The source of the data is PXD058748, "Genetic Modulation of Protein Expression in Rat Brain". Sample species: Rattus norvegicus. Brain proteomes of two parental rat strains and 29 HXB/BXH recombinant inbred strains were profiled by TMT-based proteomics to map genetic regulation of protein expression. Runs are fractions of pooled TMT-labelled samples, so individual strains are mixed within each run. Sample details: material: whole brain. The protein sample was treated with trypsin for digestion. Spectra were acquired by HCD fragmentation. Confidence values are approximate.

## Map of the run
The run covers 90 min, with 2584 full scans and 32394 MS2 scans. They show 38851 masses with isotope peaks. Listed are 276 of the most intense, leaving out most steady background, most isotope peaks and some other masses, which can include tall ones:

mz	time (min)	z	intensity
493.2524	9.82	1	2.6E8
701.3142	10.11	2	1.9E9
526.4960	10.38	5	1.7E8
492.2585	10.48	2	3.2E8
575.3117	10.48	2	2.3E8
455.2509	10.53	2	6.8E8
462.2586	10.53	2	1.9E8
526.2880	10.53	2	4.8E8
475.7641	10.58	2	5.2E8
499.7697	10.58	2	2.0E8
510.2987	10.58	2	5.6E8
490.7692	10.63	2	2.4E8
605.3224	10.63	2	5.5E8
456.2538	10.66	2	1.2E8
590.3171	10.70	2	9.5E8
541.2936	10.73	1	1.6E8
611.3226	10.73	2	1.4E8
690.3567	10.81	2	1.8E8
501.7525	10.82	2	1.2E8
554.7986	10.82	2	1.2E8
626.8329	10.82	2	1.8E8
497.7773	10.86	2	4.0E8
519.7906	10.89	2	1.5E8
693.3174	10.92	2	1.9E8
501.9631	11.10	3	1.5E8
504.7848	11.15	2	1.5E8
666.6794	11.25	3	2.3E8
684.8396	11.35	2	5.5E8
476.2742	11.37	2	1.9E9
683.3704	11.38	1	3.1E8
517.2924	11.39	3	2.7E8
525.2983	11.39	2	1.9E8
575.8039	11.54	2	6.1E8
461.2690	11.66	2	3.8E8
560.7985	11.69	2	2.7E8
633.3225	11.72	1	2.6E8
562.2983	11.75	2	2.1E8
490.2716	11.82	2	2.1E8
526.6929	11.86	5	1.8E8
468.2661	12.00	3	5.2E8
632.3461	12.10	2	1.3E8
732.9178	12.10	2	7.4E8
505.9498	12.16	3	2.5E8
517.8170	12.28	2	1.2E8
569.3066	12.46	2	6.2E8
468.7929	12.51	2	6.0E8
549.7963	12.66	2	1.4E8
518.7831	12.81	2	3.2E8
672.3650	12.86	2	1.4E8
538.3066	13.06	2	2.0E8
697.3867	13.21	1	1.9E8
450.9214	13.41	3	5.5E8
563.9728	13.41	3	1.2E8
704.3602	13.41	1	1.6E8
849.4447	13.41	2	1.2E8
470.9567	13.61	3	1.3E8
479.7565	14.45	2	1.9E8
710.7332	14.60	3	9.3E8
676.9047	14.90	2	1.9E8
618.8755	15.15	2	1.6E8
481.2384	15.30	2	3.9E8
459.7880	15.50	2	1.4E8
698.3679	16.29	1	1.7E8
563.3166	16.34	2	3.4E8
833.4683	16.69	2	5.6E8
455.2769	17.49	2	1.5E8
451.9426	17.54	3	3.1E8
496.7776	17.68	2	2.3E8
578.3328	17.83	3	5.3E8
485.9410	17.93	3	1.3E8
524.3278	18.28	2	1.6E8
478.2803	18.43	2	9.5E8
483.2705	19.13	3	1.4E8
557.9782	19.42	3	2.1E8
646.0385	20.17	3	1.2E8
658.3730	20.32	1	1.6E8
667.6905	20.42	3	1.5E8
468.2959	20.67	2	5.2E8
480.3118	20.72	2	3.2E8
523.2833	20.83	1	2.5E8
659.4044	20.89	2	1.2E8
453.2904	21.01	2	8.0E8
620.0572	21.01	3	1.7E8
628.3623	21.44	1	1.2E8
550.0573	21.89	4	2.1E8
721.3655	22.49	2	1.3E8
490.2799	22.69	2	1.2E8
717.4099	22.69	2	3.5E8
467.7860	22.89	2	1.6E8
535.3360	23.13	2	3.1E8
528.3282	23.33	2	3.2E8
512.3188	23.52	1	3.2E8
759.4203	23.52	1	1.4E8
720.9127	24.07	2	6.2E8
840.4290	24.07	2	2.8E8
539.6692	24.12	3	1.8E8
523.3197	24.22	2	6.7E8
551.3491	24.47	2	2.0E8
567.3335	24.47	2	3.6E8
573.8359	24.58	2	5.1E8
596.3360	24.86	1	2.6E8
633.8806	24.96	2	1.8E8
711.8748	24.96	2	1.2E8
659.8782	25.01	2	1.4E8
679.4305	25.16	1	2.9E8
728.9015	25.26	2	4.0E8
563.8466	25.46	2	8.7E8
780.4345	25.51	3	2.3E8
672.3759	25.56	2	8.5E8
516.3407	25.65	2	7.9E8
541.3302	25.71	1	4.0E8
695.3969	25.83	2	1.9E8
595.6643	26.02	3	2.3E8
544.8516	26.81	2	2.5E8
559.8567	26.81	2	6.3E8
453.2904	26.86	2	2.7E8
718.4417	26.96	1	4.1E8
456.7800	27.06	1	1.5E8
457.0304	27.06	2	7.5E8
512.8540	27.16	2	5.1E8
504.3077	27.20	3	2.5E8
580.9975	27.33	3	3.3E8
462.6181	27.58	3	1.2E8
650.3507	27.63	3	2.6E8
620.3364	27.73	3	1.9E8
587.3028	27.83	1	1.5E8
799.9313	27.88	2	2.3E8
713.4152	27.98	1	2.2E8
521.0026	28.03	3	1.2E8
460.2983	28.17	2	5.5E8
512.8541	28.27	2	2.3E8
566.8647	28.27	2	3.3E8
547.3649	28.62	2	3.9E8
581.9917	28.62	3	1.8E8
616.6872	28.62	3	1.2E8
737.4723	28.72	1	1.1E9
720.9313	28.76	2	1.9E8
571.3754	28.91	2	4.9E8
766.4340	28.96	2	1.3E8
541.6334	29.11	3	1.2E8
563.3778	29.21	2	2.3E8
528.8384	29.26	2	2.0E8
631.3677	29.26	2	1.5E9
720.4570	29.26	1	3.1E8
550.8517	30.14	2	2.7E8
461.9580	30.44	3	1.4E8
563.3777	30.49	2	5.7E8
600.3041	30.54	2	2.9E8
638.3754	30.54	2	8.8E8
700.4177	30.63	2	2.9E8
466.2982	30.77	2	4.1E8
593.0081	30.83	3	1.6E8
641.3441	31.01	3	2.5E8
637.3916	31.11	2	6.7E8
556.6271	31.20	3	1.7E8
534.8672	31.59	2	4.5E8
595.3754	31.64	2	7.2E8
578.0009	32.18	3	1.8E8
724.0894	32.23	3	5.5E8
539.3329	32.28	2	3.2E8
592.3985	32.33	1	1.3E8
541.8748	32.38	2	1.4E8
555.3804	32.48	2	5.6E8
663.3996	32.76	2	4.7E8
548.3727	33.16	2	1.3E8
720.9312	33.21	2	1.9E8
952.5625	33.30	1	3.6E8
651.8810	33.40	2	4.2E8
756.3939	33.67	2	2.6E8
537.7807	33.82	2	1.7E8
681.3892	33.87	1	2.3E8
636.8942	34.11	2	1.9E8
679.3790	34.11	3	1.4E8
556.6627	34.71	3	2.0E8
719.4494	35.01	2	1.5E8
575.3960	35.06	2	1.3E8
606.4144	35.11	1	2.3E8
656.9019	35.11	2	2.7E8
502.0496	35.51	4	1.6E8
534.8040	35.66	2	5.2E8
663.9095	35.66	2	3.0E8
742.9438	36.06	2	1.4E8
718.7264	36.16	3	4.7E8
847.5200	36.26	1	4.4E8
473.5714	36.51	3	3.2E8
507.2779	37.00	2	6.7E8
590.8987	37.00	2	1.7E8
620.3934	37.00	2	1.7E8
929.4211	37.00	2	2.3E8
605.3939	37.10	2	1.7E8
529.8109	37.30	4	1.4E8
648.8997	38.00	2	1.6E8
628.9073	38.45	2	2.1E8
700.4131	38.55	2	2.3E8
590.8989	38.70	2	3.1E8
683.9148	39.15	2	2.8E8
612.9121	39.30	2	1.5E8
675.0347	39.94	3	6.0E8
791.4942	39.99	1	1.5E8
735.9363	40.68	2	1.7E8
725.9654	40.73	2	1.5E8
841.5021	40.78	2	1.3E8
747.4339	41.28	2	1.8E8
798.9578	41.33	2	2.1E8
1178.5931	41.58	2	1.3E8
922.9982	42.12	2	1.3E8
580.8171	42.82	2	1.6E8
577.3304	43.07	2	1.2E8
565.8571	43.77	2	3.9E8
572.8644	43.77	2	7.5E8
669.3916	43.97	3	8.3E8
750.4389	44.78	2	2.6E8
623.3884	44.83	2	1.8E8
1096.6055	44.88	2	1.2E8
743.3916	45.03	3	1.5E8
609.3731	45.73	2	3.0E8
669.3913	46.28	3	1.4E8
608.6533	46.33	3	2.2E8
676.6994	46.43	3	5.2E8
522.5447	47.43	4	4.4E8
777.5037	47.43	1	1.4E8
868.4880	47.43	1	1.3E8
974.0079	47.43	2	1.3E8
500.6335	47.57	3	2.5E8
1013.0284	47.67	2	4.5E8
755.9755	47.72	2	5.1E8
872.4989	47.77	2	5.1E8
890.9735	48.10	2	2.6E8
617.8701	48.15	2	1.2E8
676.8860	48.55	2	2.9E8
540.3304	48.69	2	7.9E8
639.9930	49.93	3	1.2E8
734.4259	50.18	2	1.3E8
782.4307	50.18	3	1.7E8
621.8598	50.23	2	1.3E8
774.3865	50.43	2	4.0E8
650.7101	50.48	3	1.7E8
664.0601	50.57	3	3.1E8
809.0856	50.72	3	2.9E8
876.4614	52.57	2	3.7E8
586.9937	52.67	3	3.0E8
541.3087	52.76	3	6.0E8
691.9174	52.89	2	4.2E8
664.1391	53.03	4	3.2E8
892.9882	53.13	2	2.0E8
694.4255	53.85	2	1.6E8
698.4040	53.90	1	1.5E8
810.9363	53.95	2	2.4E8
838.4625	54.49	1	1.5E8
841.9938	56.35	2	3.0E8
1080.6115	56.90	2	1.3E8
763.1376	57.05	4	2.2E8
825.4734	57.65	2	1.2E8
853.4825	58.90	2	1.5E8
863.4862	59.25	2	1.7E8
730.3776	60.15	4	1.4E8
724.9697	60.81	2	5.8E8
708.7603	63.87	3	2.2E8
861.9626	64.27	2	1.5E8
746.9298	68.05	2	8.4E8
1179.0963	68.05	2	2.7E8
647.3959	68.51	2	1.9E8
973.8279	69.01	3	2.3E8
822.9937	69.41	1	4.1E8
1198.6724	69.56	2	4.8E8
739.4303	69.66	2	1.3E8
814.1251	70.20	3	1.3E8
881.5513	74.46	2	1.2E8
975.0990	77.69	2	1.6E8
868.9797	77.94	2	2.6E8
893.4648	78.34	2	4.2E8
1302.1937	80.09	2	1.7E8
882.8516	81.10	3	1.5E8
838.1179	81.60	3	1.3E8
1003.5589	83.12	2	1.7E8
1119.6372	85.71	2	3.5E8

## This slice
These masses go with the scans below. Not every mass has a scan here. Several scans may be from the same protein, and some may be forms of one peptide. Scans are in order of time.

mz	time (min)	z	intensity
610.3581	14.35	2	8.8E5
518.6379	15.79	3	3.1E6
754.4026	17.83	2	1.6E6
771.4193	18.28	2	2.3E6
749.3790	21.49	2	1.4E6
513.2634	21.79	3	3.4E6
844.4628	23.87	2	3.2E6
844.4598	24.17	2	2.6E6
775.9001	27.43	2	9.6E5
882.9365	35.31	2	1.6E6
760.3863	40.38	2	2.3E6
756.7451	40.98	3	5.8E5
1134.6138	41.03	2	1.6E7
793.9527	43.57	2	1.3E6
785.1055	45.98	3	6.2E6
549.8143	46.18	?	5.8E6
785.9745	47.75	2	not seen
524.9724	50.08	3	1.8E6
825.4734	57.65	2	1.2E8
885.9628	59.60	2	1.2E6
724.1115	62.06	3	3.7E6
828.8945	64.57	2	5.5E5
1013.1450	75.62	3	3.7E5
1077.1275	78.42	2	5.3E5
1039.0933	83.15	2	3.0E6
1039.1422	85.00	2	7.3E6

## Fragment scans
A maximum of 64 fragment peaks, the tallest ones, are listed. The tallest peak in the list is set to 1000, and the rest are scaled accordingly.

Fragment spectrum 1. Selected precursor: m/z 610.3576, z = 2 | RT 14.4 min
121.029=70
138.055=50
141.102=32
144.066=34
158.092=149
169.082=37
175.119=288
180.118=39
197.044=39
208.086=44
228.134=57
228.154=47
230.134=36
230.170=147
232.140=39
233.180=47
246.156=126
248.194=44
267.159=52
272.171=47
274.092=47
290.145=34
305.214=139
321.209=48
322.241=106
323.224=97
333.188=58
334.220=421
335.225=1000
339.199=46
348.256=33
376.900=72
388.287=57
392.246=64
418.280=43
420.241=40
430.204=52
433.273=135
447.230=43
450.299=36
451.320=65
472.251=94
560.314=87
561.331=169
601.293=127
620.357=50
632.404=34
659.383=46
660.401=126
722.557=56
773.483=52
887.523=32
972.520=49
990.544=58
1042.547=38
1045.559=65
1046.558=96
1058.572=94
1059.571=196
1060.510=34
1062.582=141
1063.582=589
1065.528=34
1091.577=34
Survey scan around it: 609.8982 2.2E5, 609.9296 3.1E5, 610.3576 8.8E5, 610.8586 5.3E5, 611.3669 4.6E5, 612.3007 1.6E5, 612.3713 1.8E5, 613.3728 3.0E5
Possible sequences:
1. (+304.21)-QQVLNTGR	0.99
Protein: Teneurin transmembrane protein 4 (Tenm4, A0ABK0LJN5)
Peak identities:
175.119 y1 +R
232.140 y2 +G
333.188 y3 +T
447.230 y4 +N
560.314 y5 +L
659.383 y6 +V
433.273 b1 +(+304.21)-Q
561.331 b2 +Q
660.401 b3 +V
773.483 b4 +L
887.523 b5 +N
158.092 y1-NH3
430.204 y4-NH3
632.404 a3
305.214 intact tag

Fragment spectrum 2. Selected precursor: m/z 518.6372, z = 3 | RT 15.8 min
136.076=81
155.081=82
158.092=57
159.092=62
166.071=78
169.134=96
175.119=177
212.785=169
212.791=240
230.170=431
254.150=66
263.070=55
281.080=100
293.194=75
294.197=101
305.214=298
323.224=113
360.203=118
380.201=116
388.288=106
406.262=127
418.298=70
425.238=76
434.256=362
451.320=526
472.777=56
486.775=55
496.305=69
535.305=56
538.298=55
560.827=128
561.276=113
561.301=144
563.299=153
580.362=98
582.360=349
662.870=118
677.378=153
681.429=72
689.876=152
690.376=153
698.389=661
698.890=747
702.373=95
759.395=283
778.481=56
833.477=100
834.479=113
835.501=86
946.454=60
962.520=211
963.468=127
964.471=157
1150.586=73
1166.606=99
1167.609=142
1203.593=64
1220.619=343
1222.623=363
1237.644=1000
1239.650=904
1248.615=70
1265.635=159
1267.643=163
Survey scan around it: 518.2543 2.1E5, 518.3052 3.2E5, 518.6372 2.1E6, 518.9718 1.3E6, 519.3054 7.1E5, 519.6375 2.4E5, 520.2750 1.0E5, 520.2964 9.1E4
Possible sequences:
1. (+304.21)-EERGPVMK(+304.21)	0.99
Protein: Microtubule-associated protein 1A (Map1a, P34926)
Peak identities:
451.320 y1 +K(+304.21)
582.360 y2 +M
681.429 y3 +V
778.481 y4 +P
835.501 y5 +G
496.305 y6^2+ +R
560.827 y7^2+ +E
434.256 b1 +(+304.21)-E
563.299 b2 +E
360.203 b3^2+ +R
486.775 b6^2+ +GPV
702.373 b3-NH3
759.395 b4-NH3
380.201 b4-NH3^2+
406.262 a1
535.305 a2
254.150 internal GPV
305.214 intact tag

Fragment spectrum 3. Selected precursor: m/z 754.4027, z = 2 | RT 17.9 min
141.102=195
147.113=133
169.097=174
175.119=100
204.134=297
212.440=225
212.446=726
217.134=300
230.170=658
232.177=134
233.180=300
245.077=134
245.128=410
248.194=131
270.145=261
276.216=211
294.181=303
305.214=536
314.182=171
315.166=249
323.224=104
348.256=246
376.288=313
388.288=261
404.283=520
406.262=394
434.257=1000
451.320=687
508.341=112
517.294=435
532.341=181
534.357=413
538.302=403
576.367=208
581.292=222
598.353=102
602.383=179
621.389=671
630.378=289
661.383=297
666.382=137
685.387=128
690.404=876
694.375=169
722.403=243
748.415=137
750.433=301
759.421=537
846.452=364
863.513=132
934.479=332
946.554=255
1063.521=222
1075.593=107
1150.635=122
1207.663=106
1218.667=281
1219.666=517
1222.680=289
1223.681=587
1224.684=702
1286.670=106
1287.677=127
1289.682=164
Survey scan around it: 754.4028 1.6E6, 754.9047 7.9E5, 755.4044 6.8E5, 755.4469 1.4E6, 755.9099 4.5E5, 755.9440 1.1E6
Possible sequences:
1. (+304.21)-EM(+15.99)IESM(+15.99)K(+304.21)	0.90
Protein: proton-translocating NAD(P)(+) transhydrogenase (Nnt, A0A8I6A0P0)
Peak identities:
451.320 y1 +K(+304.21)
598.353 y2 +M(+15.99)
685.387 y3 +S
434.257 b1 +(+304.21)-E
581.292 b2 +M(+15.99)
694.375 b3 +I
534.357 y2-CH4SO
621.389 y3-CH4SO
750.433 y4-CH4SO
863.513 y5-CH4SO
517.294 b2-CH4SO
630.378 b3-CH4SO
759.421 b4-CH4SO
846.452 b5-CH4SO
406.262 a1
666.382 a3
722.403 precursor-CH4SO^2+
305.214 intact tag

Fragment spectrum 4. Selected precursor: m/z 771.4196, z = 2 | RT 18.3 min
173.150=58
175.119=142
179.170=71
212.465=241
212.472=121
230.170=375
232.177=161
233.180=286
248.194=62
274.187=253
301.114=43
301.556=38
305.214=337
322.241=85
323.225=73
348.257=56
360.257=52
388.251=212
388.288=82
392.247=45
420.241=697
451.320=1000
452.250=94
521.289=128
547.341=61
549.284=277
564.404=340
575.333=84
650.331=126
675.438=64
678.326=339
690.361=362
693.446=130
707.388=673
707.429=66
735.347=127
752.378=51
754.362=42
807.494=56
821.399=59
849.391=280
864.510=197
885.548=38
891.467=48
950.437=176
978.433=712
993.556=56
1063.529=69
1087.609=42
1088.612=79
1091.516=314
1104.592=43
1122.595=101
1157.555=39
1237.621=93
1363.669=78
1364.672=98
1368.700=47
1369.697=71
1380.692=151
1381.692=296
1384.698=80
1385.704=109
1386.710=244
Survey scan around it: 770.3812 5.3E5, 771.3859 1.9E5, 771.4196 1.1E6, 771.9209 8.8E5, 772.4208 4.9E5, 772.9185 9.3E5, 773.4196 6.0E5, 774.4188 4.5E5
Possible sequences:
1. (+304.21)-DEEGNEIK(+304.21)	0.99
Protein: RNA polymerase-associated protein LEO1 (Leo1, Q641X2)
Peak identities:
451.320 y1 +K(+304.21)
564.404 y2 +I
693.446 y3 +E
807.494 y4 +N
864.510 y5 +G
993.556 y6 +E
1122.595 y7 +E
420.241 b1 +(+304.21)-D
549.284 b2 +E
678.326 b3 +E
735.347 b4 +G
849.391 b5 +N
978.433 b6 +E
1091.516 b7 +I
675.438 y3-H2O
1104.592 y7-H2O
392.247 a1
521.289 a2
650.331 a3
821.399 a5
950.437 a6
1063.529 a7
301.114 internal EGN
305.214 intact tag

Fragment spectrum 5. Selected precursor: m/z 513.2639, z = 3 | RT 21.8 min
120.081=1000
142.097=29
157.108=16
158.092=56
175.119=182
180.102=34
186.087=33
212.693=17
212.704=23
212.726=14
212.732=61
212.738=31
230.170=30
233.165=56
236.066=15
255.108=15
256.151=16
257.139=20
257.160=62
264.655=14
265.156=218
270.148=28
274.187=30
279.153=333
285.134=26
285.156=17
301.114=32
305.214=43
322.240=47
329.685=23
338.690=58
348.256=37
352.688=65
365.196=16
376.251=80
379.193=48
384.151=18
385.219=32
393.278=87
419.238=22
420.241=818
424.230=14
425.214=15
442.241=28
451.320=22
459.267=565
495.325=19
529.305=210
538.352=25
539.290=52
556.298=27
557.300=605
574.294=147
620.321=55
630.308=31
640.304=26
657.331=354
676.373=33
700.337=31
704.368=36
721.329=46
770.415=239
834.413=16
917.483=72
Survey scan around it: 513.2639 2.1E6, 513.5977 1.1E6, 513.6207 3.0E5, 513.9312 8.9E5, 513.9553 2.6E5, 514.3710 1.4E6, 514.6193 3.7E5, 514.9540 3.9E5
Possible sequences:
1. (+304.21)-DHFLM(+15.99)DGQVR	0.99
Protein: Semaphorin 4B (Sema4b, F1LSV0)
Peak identities:
175.119 y1 +R
274.187 y2 +V
459.267 y4 +GQ
574.294 y5 +D
721.329 y6 +M(+15.99)
834.413 y7 +L
420.241 b1 +(+304.21)-D
557.300 b2 +H
279.153 b2^2+
704.368 b3 +F
352.688 b3^2+
157.108 y1-H2O
158.092 y1-NH3
257.160 y2-NH3
385.219 y3-NH3
442.241 y4-NH3
657.331 y6-CH4SO
770.415 y7-CH4SO
917.483 y8-CH4SO
539.290 b2-H2O
270.148 b2-H2O^2+
529.305 a2
676.373 a3
186.087 internal GQ
257.139 internal HF-CO
285.134 internal HF
285.156 internal GQV
301.114 internal DGQ
120.081 Imm-F
305.214 intact tag

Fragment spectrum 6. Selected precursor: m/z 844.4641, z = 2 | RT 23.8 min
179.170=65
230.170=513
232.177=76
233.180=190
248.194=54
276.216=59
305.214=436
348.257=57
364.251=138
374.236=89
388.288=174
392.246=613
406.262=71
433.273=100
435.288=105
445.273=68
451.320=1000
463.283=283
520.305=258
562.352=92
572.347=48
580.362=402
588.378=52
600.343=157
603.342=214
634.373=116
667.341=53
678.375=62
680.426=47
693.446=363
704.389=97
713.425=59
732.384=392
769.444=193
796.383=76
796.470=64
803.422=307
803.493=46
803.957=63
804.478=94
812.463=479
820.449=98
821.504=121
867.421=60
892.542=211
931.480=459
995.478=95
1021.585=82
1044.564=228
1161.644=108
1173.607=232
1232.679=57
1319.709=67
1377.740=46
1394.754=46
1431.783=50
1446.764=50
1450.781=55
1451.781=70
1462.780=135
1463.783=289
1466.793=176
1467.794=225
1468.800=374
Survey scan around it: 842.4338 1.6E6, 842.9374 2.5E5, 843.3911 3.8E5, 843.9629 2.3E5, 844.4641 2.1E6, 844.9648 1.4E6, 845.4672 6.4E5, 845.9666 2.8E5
Possible sequences:
1. (+304.21)-SAGM(+15.99)EAQLEK(+304.21)	0.99
Protein: Cortactin-binding protein 2 (Cttnbp2, Q2IBD4)
Peak identities:
451.320 y1 +K(+304.21)
580.362 y2 +E
693.446 y3 +L
821.504 y4 +Q
892.542 y5 +A
1021.585 y6 +E
392.246 b1 +(+304.21)-S
463.283 b2 +A
520.305 b3 +G
667.341 b4 +M(+15.99)
796.383 b5 +E
867.421 b6 +A
995.478 b7 +Q
562.352 y2-H2O
803.493 y4-H2O
804.478 y4-NH3
1161.644 y8-CH4SO
1232.679 y9-CH4SO
445.273 b2-H2O
603.342 b4-CH4SO
732.384 b5-CH4SO
803.422 b6-CH4SO
931.480 b7-CH4SO
1044.564 b8-CH4SO
1173.607 b9-CH4SO
364.251 a1
435.288 a2
812.463 precursor-CH4SO^2+
305.214 intact tag

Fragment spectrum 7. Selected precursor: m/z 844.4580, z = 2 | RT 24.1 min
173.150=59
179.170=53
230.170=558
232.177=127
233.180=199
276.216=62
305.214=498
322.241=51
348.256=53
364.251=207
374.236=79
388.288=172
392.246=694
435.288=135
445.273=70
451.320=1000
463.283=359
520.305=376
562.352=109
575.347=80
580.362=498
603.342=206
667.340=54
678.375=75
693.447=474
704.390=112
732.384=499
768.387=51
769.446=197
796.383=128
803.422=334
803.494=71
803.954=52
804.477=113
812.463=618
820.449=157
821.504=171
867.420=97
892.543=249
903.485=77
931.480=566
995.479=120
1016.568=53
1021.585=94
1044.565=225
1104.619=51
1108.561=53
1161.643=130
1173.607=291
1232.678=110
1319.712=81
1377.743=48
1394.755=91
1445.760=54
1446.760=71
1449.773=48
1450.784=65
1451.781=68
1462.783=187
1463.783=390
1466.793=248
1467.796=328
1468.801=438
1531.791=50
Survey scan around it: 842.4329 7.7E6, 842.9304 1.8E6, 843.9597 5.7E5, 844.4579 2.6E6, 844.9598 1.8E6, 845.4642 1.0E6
The same precursor as scan 6 and at about the same time. Recurring here: that scan's b6, b7, y1, y2, y3, y4, y5 and y6.
Possible sequences:
1. (+304.21)-SAGM(+15.99)EAQLEK(+304.21)	0.90
Protein: Cortactin-binding protein 2 (Cttnbp2, Q2IBD4)
Peak identities:
451.320 y1 +K(+304.21)
580.362 y2 +E
693.447 y3 +L
821.504 y4 +Q
892.543 y5 +A
1021.585 y6 +E
392.246 b1 +(+304.21)-S
463.283 b2 +A
520.305 b3 +G
667.340 b4 +M(+15.99)
796.383 b5 +E
867.420 b6 +A
995.479 b7 +Q
1108.561 b8 +L
562.352 y2-H2O
803.494 y4-H2O
804.477 y4-NH3
1104.619 y7-CH4SO
1161.643 y8-CH4SO
1232.678 y9-CH4SO
445.273 b2-H2O
603.342 b4-CH4SO
732.384 b5-CH4SO
803.422 b6-CH4SO
931.480 b7-CH4SO
1044.565 b8-CH4SO
1173.607 b9-CH4SO
364.251 a1
435.288 a2
768.387 a5
812.463 precursor-CH4SO^2+
305.214 intact tag

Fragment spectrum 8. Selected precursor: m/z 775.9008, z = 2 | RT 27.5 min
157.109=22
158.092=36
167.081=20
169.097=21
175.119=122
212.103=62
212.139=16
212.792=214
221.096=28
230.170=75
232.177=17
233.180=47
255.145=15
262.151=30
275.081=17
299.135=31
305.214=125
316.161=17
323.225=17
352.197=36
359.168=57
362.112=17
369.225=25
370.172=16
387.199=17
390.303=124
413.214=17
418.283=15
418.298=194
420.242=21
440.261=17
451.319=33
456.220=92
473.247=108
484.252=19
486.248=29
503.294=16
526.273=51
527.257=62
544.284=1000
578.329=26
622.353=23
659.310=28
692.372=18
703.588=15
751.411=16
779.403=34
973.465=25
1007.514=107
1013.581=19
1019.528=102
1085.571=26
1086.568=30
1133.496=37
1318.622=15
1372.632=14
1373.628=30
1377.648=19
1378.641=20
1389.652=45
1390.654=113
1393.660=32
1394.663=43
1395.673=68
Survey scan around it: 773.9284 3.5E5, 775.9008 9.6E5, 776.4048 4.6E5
Possible sequences:
1. (+304.21)-IC(+57.02)NSLDAPNSR	0.99
Protein: Netrin receptor UNC5B (Unc5b, O08722)
Peak identities:
175.119 y1 +R
262.151 y2 +S
473.247 y4 +PN
544.284 y5 +A
659.310 y6 +D
973.465 y9 +NSL
1133.496 y10 +C(+57.02)
418.298 b1 +(+304.21)-I
578.329 b2 +C(+57.02)
692.372 b3 +N
779.403 b4 +S
1007.514 b6 +LD
157.109 y1-H2O
158.092 y1-NH3
359.168 y3-NH3
456.220 y4-NH3
526.273 y5-H2O
527.257 y5-NH3
390.303 a1
751.411 a4
169.097 internal AP
212.103 internal PN
275.081 internal C(+57.02)N
299.135 internal PNS
362.112 internal C(+57.02)NS
370.172 internal APNS
305.214 intact tag

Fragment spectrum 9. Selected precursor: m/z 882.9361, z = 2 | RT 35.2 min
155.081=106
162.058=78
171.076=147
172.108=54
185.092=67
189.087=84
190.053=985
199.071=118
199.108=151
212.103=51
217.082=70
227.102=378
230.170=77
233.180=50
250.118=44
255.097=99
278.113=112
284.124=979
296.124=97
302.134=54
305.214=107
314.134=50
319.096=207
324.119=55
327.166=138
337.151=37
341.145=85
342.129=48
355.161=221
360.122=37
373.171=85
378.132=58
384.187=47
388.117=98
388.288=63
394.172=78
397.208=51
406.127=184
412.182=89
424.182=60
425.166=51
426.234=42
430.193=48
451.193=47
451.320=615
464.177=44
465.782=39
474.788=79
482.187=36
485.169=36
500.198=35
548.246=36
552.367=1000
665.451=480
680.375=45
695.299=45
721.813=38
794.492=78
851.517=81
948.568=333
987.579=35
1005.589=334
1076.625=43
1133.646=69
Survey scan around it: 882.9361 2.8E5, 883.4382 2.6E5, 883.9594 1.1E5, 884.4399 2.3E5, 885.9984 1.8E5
Possible sequences:
1. (+42.01)-M(+15.99)ESPEGAGPGEITK(+304.21)	0.99
Protein: Dysbindin domain-containing protein 1 (Dbndd1, Q5M831)
Peak identities:
451.320 y1 +K(+304.21)
552.367 y2 +T
665.451 y3 +I
794.492 y4 +E
851.517 y5 +G
948.568 y6 +P
1005.589 y7 +G
1076.625 y8 +A
1133.646 y9 +G
680.375 y11^2+ +PE
190.053 b1 +(+42.01)-M(+15.99)
319.096 b2 +E
406.127 b3 +S
987.579 y7-H2O
255.097 b2-CH4SO
342.129 b3-CH4SO
388.117 b3-H2O
485.169 b4-H2O
162.058 a1
378.132 a3
155.081 internal GP
185.092 internal SP
189.087 internal ES-CO
199.071 internal ES-H2O
199.108 internal PE-CO
212.103 internal GPG
217.082 internal ES
227.102 internal PE
284.124 internal PEG
296.124 internal ESP-H2O
314.134 internal ESP
341.145 internal GPGE
355.161 internal PEGA
397.208 internal PGEI
412.182 internal PEGAG
305.214 intact tag

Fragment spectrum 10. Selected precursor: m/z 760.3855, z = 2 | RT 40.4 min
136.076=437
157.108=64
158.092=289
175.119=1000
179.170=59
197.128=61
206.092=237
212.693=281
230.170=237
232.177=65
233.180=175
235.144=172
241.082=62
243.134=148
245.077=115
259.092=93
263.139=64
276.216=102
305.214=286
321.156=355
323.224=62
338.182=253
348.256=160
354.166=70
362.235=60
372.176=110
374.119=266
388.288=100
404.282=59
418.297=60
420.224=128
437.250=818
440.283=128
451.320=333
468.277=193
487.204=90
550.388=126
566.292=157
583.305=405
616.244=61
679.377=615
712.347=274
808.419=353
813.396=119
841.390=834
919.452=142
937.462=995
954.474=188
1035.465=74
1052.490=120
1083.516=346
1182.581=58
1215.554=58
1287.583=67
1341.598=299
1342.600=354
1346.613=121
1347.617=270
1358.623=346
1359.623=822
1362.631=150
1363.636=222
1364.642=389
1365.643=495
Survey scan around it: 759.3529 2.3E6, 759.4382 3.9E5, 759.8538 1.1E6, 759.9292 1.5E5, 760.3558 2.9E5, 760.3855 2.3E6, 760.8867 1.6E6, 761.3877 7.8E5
Possible sequences:
1. (+304.21)-YDEEIEVYR	0.99
Protein: Transmembrane protein 201 (Tmem201, D3ZBW3)
Peak identities:
175.119 y1 +R
338.182 y2 +Y
437.250 y3 +V
566.292 y4 +E
679.377 y5 +I
808.419 y6 +E
937.462 y7 +E
1052.490 y8 +D
468.277 b1 +(+304.21)-Y
583.305 b2 +D
712.347 b3 +E
841.390 b4 +E
954.474 b5 +I
1083.516 b6 +E
1182.581 b7 +V
157.108 y1-H2O
158.092 y1-NH3
321.156 y2-NH3
420.224 y3-NH3
919.452 y7-H2O
1035.465 y8-NH3
440.283 a1
813.396 a4
235.144 internal VY-CO
241.082 internal EE-H2O
243.134 internal EI
245.077 internal DE
259.092 internal EE
263.139 internal VY
354.166 internal EEI-H2O
372.176 internal EEI
374.119 internal DEE
487.204 internal DEEI
136.076 Imm-Y
305.214 intact tag

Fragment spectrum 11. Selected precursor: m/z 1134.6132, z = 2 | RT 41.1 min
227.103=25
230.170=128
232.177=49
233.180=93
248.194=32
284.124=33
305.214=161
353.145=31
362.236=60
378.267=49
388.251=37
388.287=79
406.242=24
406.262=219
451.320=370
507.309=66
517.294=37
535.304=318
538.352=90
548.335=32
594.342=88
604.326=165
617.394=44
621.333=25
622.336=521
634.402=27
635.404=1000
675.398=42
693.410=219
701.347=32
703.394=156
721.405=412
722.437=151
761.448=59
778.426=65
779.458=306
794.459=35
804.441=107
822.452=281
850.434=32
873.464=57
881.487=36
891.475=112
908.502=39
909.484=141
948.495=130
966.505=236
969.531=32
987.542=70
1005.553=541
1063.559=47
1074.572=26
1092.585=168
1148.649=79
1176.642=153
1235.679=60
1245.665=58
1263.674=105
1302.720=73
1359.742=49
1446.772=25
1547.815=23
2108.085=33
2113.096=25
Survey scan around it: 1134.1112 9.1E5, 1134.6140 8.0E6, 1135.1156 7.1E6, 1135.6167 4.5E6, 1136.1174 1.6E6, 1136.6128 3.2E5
Possible sequences:
1. (+304.21)-TESVTSGPLSPEGSPSK(+304.21)	0.99
Protein: Beta-adducin (Add2, Q05764)
Peak identities:
451.320 y1 +K(+304.21)
538.352 y2 +S
635.404 y3 +P
722.437 y4 +S
779.458 y5 +G
908.502 y6 +E
1005.553 y7 +P
1092.585 y8 +S
1302.720 y10 +PL
1359.742 y11 +G
1446.772 y12 +S
1547.815 y13 +T
406.262 b1 +(+304.21)-T
535.304 b2 +E
622.336 b3 +S
721.405 b4 +V
822.452 b5 +T
909.484 b6 +S
966.505 b7 +G
1063.559 b8 +P
1176.642 b9 +L
1263.674 b10 +S
617.394 y3-H2O
761.448 y5-H2O
987.542 y7-H2O
1074.572 y8-H2O
517.294 b2-H2O
604.326 b3-H2O
703.394 b4-H2O
804.441 b5-H2O
891.475 b6-H2O
948.495 b7-H2O
1245.665 b10-H2O
378.267 a1
507.309 a2
594.342 a3
693.410 a4
794.459 a5
881.487 a6
1148.649 a9
1235.679 a10
227.103 internal PE
284.124 internal PEG
305.214 intact tag

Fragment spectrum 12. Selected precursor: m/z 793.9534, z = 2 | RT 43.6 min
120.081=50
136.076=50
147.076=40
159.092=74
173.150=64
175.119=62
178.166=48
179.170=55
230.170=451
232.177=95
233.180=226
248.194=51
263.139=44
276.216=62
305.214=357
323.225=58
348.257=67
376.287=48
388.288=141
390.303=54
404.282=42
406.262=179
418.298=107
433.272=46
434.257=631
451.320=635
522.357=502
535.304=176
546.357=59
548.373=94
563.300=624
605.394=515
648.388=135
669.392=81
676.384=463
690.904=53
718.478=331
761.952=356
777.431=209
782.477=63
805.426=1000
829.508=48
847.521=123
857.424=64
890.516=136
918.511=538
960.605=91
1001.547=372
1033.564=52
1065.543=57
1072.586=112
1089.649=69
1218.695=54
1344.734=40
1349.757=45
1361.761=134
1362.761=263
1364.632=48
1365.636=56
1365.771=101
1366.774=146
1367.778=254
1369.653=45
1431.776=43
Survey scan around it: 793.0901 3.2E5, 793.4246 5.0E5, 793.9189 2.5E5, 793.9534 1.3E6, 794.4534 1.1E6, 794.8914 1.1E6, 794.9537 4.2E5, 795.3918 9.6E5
Possible sequences:
1. (+304.21)-EELELM(+15.99)AK(+304.21)	0.99
Protein: RCG51764, isoform CRA_e (rCG_51764, A6K3C3)
Peak identities:
451.320 y1 +K(+304.21)
522.357 y2 +A
669.392 y3 +M(+15.99)
782.477 y4 +L
434.257 b1 +(+304.21)-E
563.300 b2 +E
676.384 b3 +L
805.426 b4 +E
918.511 b5 +L
1065.543 b6 +M(+15.99)
605.394 y3-CH4SO
718.478 y4-CH4SO
847.521 y5-CH4SO
960.605 y6-CH4SO
1089.649 y7-CH4SO
1001.547 b6-CH4SO
1072.586 b7-CH4SO
406.262 a1
535.304 a2
648.388 a3
777.431 a4
890.516 a5
761.952 precursor-CH4SO^2+
305.214 intact tag

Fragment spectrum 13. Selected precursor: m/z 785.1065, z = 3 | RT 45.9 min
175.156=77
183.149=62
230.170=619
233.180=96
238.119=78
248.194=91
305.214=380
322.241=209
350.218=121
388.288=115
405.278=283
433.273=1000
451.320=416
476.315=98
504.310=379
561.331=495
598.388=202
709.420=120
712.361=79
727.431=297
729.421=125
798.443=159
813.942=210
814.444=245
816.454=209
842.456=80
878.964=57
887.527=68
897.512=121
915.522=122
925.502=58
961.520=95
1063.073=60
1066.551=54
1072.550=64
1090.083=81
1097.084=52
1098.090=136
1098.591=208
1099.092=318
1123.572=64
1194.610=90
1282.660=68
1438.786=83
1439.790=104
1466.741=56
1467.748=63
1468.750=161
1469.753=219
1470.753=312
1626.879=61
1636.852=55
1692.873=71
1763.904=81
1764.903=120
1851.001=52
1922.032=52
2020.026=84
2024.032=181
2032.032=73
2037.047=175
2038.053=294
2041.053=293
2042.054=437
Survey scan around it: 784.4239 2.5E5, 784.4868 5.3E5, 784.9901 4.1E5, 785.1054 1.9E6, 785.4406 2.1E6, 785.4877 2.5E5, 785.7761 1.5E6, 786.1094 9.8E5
Possible sequences:
1. (+304.21)-QAGPASVPLRTEDEFK(+304.21)	0.99
Protein: Protein disulfide-isomerase A3 (Pdia3, P11598)
Peak identities:
451.320 y1 +K(+304.21)
598.388 y2 +F
727.431 y3 +E
842.456 y4 +D
1072.550 y6 +TE
1438.786 y9 +PLR
925.502 y14^2+
433.273 b1 +(+304.21)-Q
504.310 b2 +A
561.331 b3 +G
729.421 b5 +PA
816.454 b6 +S
915.522 b7 +V
1626.879 b13
813.942 b13^2+
709.420 y3-H2O
798.443 b6-H2O
897.512 b7-H2O
405.278 a1
476.315 a2
887.527 a7
712.361 internal PLRTED
305.214 intact tag
814.444 b13^2+ isotope
1439.790 y9 isotope

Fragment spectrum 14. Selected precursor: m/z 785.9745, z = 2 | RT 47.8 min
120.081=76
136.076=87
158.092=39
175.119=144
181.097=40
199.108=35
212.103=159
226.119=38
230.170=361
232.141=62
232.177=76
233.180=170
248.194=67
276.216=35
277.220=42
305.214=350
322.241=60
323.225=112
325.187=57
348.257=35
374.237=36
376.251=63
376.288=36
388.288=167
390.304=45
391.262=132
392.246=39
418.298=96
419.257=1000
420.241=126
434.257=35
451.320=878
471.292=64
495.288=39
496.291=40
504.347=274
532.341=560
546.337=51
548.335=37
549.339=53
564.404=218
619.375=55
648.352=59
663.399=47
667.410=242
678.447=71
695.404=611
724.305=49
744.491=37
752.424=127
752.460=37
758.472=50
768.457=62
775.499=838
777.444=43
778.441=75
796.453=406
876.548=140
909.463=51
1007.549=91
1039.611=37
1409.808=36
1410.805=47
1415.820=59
Possible sequences:
1. (+304.21)-NLYTPNIK(+304.21)	0.99
Protein: Protein TANC2 (Tanc2, F1LTE0)
Peak identities:
451.320 y1 +K(+304.21)
564.404 y2 +I
678.447 y3 +N
775.499 y4 +P
876.548 y5 +T
1039.611 y6 +Y
419.257 b1 +(+304.21)-N
532.341 b2 +L
695.404 b3 +Y
796.453 b4 +T
1007.549 b6 +PN
758.472 y4-NH3
778.441 b4-H2O
391.262 a1
504.347 a2
667.410 a3
768.457 a4
181.097 internal TP-H2O
199.108 internal TP
212.103 internal PN
325.187 internal PNI
136.076 Imm-Y
305.214 intact tag

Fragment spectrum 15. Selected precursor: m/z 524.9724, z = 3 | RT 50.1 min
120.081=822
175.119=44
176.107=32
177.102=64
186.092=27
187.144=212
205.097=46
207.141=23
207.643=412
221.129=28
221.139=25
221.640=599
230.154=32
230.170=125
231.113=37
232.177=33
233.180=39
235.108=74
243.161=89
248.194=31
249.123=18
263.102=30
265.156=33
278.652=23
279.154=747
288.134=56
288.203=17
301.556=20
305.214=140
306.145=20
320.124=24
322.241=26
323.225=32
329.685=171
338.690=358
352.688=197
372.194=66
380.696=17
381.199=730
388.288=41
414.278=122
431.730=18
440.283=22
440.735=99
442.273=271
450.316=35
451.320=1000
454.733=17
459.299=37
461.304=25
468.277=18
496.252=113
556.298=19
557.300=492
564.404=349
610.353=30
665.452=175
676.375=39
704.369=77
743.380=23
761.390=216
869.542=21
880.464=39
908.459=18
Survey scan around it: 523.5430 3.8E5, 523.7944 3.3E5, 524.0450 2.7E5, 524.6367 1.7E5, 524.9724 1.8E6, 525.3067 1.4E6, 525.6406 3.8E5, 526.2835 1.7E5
Possible sequences:
1. (+304.21)-HDFGFTIK(+304.21)	0.99
Protein: LIM domain 7 (Lmo7, A0ABK0LP56)
Peak identities:
451.320 y1 +K(+304.21)
564.404 y2 +I
665.452 y3 +T
869.542 y5 +GF
442.273 b1 +(+304.21)-H
221.640 b1^2+
557.300 b2 +D
279.154 b2^2+
704.369 b3 +F
352.688 b3^2+
761.390 b4 +G
381.199 b4^2+
908.459 b5 +F
454.733 b5^2+
743.380 b4-H2O
372.194 b4-H2O^2+
496.252 b6-H2O^2+
414.278 a1
676.375 a3
880.464 a5
177.102 internal FG-CO
205.097 internal FG
221.129 internal FT-CO
231.113 internal FT-H2O
235.108 internal DF-CO
249.123 internal FT
263.102 internal DF
288.134 internal GFT-H2O
306.145 internal GFT
320.124 internal DFG
120.081 Imm-F
305.214 intact tag

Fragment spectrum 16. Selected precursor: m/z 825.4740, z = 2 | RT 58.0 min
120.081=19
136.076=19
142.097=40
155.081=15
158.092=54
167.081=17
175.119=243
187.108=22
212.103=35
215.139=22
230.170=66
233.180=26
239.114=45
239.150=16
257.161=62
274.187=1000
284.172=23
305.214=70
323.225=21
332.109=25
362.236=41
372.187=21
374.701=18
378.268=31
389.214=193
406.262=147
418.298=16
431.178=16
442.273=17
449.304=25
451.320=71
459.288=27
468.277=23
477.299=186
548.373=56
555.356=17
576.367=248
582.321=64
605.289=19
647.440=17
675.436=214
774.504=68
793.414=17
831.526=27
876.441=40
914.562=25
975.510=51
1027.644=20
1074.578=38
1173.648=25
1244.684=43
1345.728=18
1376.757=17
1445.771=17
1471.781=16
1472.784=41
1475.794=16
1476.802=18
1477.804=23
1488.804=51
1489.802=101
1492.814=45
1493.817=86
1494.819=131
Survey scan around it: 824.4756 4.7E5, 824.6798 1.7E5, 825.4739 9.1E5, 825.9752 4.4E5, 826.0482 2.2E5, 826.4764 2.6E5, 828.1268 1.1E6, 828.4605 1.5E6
Possible sequences:
1. (+304.21)-TAVVVGTITDDVR	0.99
Protein: Large ribosomal subunit protein eL18 (Rpl18, P12001)
Peak identities:
175.119 y1 +R
274.187 y2 +V
389.214 y3 +D
605.289 y5 +TD
876.441 y8 +GTI
975.510 y9 +V
1074.578 y10 +V
1173.648 y11 +V
1244.684 y12 +A
406.262 b1 +(+304.21)-T
477.299 b2 +A
576.367 b3 +V
675.436 b4 +V
774.504 b5 +V
831.526 b6 +G
1376.757 b11
158.092 y1-NH3
257.161 y2-NH3
372.187 y3-NH3
459.288 b2-H2O
914.562 b7-H2O
1027.644 b8-H2O
378.268 a1
449.304 a2
548.373 a3
647.440 a4
215.139 internal TI
332.109 internal TDD
431.178 internal TDDV
305.214 intact tag

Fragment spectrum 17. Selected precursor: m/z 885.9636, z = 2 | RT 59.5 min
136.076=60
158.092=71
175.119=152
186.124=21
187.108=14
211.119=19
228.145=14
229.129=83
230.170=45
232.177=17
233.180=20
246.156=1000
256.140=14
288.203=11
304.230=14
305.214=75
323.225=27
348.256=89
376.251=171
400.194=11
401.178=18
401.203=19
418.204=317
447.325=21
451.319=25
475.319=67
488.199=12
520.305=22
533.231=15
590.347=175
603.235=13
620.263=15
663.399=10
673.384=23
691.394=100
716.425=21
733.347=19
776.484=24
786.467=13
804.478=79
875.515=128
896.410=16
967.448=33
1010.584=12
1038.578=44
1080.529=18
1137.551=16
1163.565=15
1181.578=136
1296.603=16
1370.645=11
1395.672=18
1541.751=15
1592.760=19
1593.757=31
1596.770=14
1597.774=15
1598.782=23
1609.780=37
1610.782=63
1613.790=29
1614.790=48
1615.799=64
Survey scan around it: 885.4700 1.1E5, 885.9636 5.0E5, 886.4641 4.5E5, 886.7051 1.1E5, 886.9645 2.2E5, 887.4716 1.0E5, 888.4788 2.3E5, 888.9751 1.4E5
Possible sequences:
1. (+304.21)-AVDTLAYLSDGDAR	0.99
Protein: ATPase WRNIP1 (Wrnip1, Q8CG07)
Peak identities:
175.119 y1 +R
246.156 y2 +A
418.204 y4 +GD
533.231 y5 +D
620.263 y6 +S
733.347 y7 +L
896.410 y8 +Y
967.448 y9 +A
1080.529 y10 +L
1181.578 y11 +T
1296.603 y12 +D
1395.672 y13 +V
376.251 b1 +(+304.21)-A
475.319 b2 +V
590.347 b3 +D
691.394 b4 +T
804.478 b5 +L
875.515 b6 +A
1038.578 b7 +Y
158.092 y1-NH3
228.145 y2-H2O
229.129 y2-NH3
400.194 y4-H2O
401.178 y4-NH3
603.235 y6-NH3
1163.565 y11-H2O
673.384 b4-H2O
786.467 b5-H2O
348.256 a1
447.325 a2
663.399 a4
776.484 a5
1010.584 a7
401.203 internal DTLA
136.076 Imm-Y
305.214 intact tag

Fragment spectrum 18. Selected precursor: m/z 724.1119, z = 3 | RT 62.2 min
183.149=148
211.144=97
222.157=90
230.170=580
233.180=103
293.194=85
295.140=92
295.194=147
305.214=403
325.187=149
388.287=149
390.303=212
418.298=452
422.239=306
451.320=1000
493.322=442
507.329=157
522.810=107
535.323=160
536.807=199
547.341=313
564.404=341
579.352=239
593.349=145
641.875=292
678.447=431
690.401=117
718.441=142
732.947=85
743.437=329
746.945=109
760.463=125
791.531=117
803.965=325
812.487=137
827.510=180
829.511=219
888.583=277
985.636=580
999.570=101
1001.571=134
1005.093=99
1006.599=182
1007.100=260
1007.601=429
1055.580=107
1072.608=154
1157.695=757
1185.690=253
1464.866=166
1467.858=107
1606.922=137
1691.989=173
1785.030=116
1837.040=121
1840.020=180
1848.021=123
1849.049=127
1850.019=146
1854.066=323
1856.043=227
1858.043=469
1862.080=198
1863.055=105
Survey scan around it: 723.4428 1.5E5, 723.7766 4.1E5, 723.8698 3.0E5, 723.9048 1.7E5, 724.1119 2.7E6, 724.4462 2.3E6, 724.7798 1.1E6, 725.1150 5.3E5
Possible sequences:
1. (+304.21)-IEGRPGASLPPLNLK(+304.21)	0.99
Protein: Pyruvate carboxylase, mitochondrial (Pc, P52873)
Peak identities:
451.320 y1 +K(+304.21)
564.404 y2 +L
678.447 y3 +N
791.531 y4 +L
888.583 y5 +P
985.636 y6 +P
493.322 y6^2+
418.298 b1 +(+304.21)-I
547.341 b2 +E
760.463 b4 +GR
1072.608 b8
536.807 b8^2+
1185.690 b9 +L
593.349 b9^2+
641.875 b10^2+ +P
690.401 b11^2+ +P
746.945 b12^2+ +L
1606.922 b13 +N
803.965 b13^2+
743.437 b4-NH3
1055.580 b8-NH3
390.303 a1
1157.695 a9
718.441 precursor-NH3^3+
183.149 internal LP-CO
211.144 internal LP
325.187 internal PLN
422.239 internal PPLN
535.323 internal PPLNL
305.214 intact tag

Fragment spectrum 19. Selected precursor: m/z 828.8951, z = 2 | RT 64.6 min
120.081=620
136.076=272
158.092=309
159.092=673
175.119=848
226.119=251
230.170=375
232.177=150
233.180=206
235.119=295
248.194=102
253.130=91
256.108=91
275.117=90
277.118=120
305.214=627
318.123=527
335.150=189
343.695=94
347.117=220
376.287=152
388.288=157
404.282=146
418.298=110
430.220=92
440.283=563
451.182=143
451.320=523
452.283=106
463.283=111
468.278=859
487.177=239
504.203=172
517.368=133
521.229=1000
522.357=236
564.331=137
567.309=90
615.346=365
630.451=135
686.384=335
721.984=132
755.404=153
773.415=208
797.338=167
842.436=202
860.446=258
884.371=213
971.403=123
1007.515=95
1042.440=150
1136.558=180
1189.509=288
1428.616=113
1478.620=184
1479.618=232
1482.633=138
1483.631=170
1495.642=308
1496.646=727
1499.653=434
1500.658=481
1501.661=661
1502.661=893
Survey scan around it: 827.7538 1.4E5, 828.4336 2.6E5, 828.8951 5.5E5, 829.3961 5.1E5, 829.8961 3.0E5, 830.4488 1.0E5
Possible sequences:
1. (+304.21)-YFASSFEWC(+57.02)R	0.99
Protein: F-box protein 2 (Fbxo2, A0A8I6A9Y7)
Peak identities:
175.119 y1 +R
335.150 y2 +C(+57.02)
521.229 y3 +W
797.338 y5 +FE
884.371 y6 +S
971.403 y7 +S
1042.440 y8 +A
1189.509 y9 +F
468.278 b1 +(+304.21)-Y
615.346 b2 +F
686.384 b3 +A
773.415 b4 +S
860.446 b5 +S
1007.515 b6 +F
1136.558 b7 +E
158.092 y1-NH3
318.123 y2-NH3
504.203 y3-NH3
755.404 b4-H2O
842.436 b5-H2O
440.283 a1
277.118 internal FE
347.117 internal WC(+57.02)
451.182 internal SSFE
120.081 Imm-F
136.076 Imm-Y
159.092 Imm-W
305.214 intact tag

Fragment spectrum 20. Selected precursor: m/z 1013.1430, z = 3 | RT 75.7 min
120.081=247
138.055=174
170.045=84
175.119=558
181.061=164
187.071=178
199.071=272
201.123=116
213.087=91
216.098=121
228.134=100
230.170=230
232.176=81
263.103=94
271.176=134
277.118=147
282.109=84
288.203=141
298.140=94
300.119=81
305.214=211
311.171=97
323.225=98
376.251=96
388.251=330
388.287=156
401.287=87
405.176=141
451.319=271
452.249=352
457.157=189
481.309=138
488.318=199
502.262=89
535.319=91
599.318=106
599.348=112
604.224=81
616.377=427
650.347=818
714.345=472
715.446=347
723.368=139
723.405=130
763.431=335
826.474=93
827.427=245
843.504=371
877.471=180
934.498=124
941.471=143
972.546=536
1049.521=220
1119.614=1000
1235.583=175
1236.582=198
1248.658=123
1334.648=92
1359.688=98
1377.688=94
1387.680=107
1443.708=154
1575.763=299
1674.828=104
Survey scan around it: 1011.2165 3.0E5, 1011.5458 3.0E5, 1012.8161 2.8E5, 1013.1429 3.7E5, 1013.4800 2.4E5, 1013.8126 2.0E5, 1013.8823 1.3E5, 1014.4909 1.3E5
Possible sequences:
1. (+304.21)-M(+15.99)FDLNGDGEVDM(+15.99)EEFEQVQSIIR	0.99
Protein: Calcium uptake protein 1, mitochondrial (Micu1, Q6P6Q9)
Peak identities:
175.119 y1 +R
288.203 y2 +I
401.287 y3 +I
488.318 y4 +S
616.377 y5 +Q
715.446 y6 +V
843.504 y7 +Q
972.546 y8 +E
1119.614 y9 +F
1248.658 y10 +E
1377.688 y11 +E
452.249 b1 +(+304.21)-M(+15.99)
599.318 b2 +F
714.345 b3 +D
827.427 b4 +L
941.471 b5 +N
271.176 y2-NH3
599.348 y5-NH3
826.474 y7-NH3
1359.688 y11-H2O
1575.763 y13-CH4SO
1674.828 y14-CH4SO
535.319 b2-CH4SO
650.347 b3-CH4SO
763.431 b4-CH4SO
877.471 b5-CH4SO
934.498 b6-CH4SO
1049.521 b7-CH4SO
1235.583 b9-CH4SO
1334.648 b10-CH4SO
187.071 internal GE
201.123 internal SI
216.098 internal QS
228.134 internal LN
263.103 internal FD
277.118 internal EF
405.176 internal FEQ
120.081 Imm-F
305.214 intact tag
1236.582 b9-CH4SO isotope

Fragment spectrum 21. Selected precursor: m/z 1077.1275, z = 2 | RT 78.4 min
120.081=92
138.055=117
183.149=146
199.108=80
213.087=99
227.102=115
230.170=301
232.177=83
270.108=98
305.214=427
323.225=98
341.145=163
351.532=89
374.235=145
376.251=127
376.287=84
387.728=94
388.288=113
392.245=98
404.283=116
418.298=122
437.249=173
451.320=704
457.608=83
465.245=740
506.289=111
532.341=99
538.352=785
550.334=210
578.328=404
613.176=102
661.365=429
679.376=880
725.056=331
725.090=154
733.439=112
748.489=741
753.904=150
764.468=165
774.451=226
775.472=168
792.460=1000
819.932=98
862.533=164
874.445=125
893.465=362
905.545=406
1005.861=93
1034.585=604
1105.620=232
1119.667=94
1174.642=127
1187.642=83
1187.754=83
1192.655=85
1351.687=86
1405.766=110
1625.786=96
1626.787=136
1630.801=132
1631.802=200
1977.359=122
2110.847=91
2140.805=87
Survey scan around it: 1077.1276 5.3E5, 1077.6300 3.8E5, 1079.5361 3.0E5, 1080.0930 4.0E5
Possible sequences:
1. (+304.21)-C(+57.02)LTIIEASVNPISK(+304.21)	0.99
Protein: Leucine-rich repeat-containing protein 7 (Lrrc7, P70587)
Peak identities:
451.320 y1 +K(+304.21)
538.352 y2 +S
748.489 y4 +PI
862.533 y5 +N
1119.667 y8 +ASV
465.245 b1 +(+304.21)-C(+57.02)
578.328 b2 +L
679.376 b3 +T
792.460 b4 +I
905.545 b5 +I
1034.585 b6 +E
1105.620 b7 +A
1192.655 b8 +S
1405.766 b10 +VN
661.365 b3-H2O
774.451 b4-H2O
1174.642 b8-H2O
437.249 a1
550.334 a2
764.468 a4
305.214 intact tag

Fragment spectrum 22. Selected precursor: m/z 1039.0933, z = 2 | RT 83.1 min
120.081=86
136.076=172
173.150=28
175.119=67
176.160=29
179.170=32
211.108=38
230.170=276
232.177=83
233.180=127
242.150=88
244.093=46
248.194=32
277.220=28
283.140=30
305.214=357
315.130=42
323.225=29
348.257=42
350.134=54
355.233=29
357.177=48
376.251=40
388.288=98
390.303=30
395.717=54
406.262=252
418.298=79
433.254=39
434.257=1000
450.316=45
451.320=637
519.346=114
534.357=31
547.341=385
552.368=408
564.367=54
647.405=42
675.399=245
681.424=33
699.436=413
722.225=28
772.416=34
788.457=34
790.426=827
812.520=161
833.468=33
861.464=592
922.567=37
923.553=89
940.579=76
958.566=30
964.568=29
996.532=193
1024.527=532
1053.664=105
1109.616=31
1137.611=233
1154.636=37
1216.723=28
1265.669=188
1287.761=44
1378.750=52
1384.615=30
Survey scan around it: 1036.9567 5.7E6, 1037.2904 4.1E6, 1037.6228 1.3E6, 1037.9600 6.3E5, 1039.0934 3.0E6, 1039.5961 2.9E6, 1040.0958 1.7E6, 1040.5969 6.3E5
Possible sequences:
1. (+304.21)-EIQDAYLQLFTK(+304.21)	0.99
Protein: Phosphatidylinositol 3,4,5-trisphosphate-dependent Rac exchanger 1 protein (Prex1, A0A8I6GLR6)
Peak identities:
451.320 y1 +K(+304.21)
552.368 y2 +T
699.436 y3 +F
812.520 y4 +L
940.579 y5 +Q
1053.664 y6 +L
1216.723 y7 +Y
1287.761 y8 +A
434.257 b1 +(+304.21)-E
547.341 b2 +I
675.399 b3 +Q
790.426 b4 +D
861.464 b5 +A
1024.527 b6 +Y
1137.611 b7 +L
1265.669 b8 +Q
1378.750 b9 +L
534.357 y2-H2O
681.424 y3-H2O
922.567 y5-H2O
923.553 y5-NH3
772.416 b4-H2O
406.262 a1
519.346 a2
647.405 a3
833.468 a5
996.532 a6
1109.616 a7
242.150 internal IQ
244.093 internal QD
315.130 internal QDA
350.134 internal DAY
355.233 internal LQL
357.177 internal IQD
120.081 Imm-F
136.076 Imm-Y
305.214 intact tag

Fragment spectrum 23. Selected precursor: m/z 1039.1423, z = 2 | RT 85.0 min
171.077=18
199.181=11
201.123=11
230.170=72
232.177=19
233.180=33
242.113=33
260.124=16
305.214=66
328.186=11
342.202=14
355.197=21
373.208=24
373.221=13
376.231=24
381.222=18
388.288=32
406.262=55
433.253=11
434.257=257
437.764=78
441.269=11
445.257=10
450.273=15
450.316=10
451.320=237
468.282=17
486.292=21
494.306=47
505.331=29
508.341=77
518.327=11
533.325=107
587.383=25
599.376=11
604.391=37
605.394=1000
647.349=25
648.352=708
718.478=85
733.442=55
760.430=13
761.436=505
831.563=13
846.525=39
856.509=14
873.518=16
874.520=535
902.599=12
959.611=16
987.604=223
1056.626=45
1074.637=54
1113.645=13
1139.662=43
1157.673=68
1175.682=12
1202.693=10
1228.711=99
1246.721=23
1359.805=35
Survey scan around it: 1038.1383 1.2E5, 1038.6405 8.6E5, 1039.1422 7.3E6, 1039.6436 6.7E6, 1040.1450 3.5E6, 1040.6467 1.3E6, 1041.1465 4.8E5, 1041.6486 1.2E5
Possible sequences:
1. (+304.21)-EVDILISTALIPGK(+304.21)	0.99
Protein: proton-translocating NAD(P)(+) transhydrogenase (Nnt, A0A8I6A0P0)
Peak identities:
451.320 y1 +K(+304.21)
508.341 y2 +G
605.394 y3 +P
718.478 y4 +I
831.563 y5 +L
902.599 y6 +A
434.257 b1 +(+304.21)-E
533.325 b2 +V
648.352 b3 +D
761.436 b4 +I
874.520 b5 +L
987.604 b6 +I
1074.637 b7 +S
1175.682 b8 +T
1246.721 b9 +A
1359.805 b10 +L
587.383 y3-H2O
856.509 b5-H2O
1056.626 b7-H2O
1157.673 b8-H2O
1228.711 b9-H2O
406.262 a1
505.331 a2
733.442 a4
846.525 a5
959.611 a6
201.123 internal IS
242.113 internal STA-H2O
260.124 internal STA
328.186 internal VDI
342.202 internal DIL
373.208 internal ISTA
441.269 internal VDIL
305.214 intact tag

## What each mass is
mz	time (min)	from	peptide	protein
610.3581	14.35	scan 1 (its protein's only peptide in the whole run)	(+304.21)-QQVLNTGR	Tenm4 (rests on one peptide)
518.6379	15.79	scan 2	(+304.21)-EERGPVMK(+304.21)	Map1a
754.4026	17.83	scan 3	(+304.21)-EM(+15.99)IESM(+15.99)K(+304.21)	Nnt
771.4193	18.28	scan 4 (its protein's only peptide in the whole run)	(+304.21)-DEEGNEIK(+304.21)	Leo1 (rests on one peptide)
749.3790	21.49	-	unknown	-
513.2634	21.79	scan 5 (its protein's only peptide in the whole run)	(+304.21)-DHFLM(+15.99)DGQVR	Sema4b (rests on one peptide)
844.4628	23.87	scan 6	(+304.21)-SAGM(+15.99)EAQLEK(+304.21)	Cttnbp2
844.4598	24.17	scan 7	(+304.21)-SAGM(+15.99)EAQLEK(+304.21)	Cttnbp2
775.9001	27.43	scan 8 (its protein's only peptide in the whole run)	(+304.21)-IC(+57.02)NSLDAPNSR	Unc5b (rests on one peptide)
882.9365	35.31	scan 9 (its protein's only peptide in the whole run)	(+42.01)-M(+15.99)ESPEGAGPGEITK(+304.21)	Dbndd1 (rests on one peptide)
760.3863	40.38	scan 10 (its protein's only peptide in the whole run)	(+304.21)-YDEEIEVYR	Tmem201 (rests on one peptide)
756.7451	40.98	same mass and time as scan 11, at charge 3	(+304.21)-TESVTSGPLSPEGSPSK(+304.21)	Add2
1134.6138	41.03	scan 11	(+304.21)-TESVTSGPLSPEGSPSK(+304.21)	Add2
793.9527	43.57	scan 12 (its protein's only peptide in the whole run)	(+304.21)-EELELM(+15.99)AK(+304.21)	RCG51764, isoform CRA_e (A6K3C3) (rests on one peptide)
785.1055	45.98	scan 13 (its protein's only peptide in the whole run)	(+304.21)-QAGPASVPLRTEDEFK(+304.21)	Pdia3 (rests on one peptide)
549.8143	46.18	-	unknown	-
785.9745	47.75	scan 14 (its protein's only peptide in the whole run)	(+304.21)-NLYTPNIK(+304.21)	Tanc2 (rests on one peptide)
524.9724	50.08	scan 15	(+304.21)-HDFGFTIK(+304.21)	Lmo7
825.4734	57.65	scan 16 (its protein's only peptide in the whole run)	(+304.21)-TAVVVGTITDDVR	Rpl18 (rests on one peptide)
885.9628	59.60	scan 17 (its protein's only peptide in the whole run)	(+304.21)-AVDTLAYLSDGDAR	Wrnip1 (rests on one peptide)
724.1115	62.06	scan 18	(+304.21)-IEGRPGASLPPLNLK(+304.21)	Pc
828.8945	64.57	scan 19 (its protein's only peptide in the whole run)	(+304.21)-YFASSFEWC(+57.02)R	Fbxo2 (rests on one peptide)
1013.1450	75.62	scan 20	(+304.21)-M(+15.99)FDLNGDGEVDM(+15.99)EEFEQVQSIIR	Micu1
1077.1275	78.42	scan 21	(+304.21)-C(+57.02)LTIIEASVNPISK(+304.21)	Lrrc7
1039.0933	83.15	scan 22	(+304.21)-EIQDAYLQLFTK(+304.21)	Prex1
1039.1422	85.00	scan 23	(+304.21)-EVDILISTALIPGK(+304.21)	Nnt

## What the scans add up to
- Scans 3 and 23: 2 peptides of proton-translocating NAD(P)(+) transhydrogenase (Nnt, A0A8I6A0P0). These scans cover residues 365-378 and 387-393 of its 1141 residues.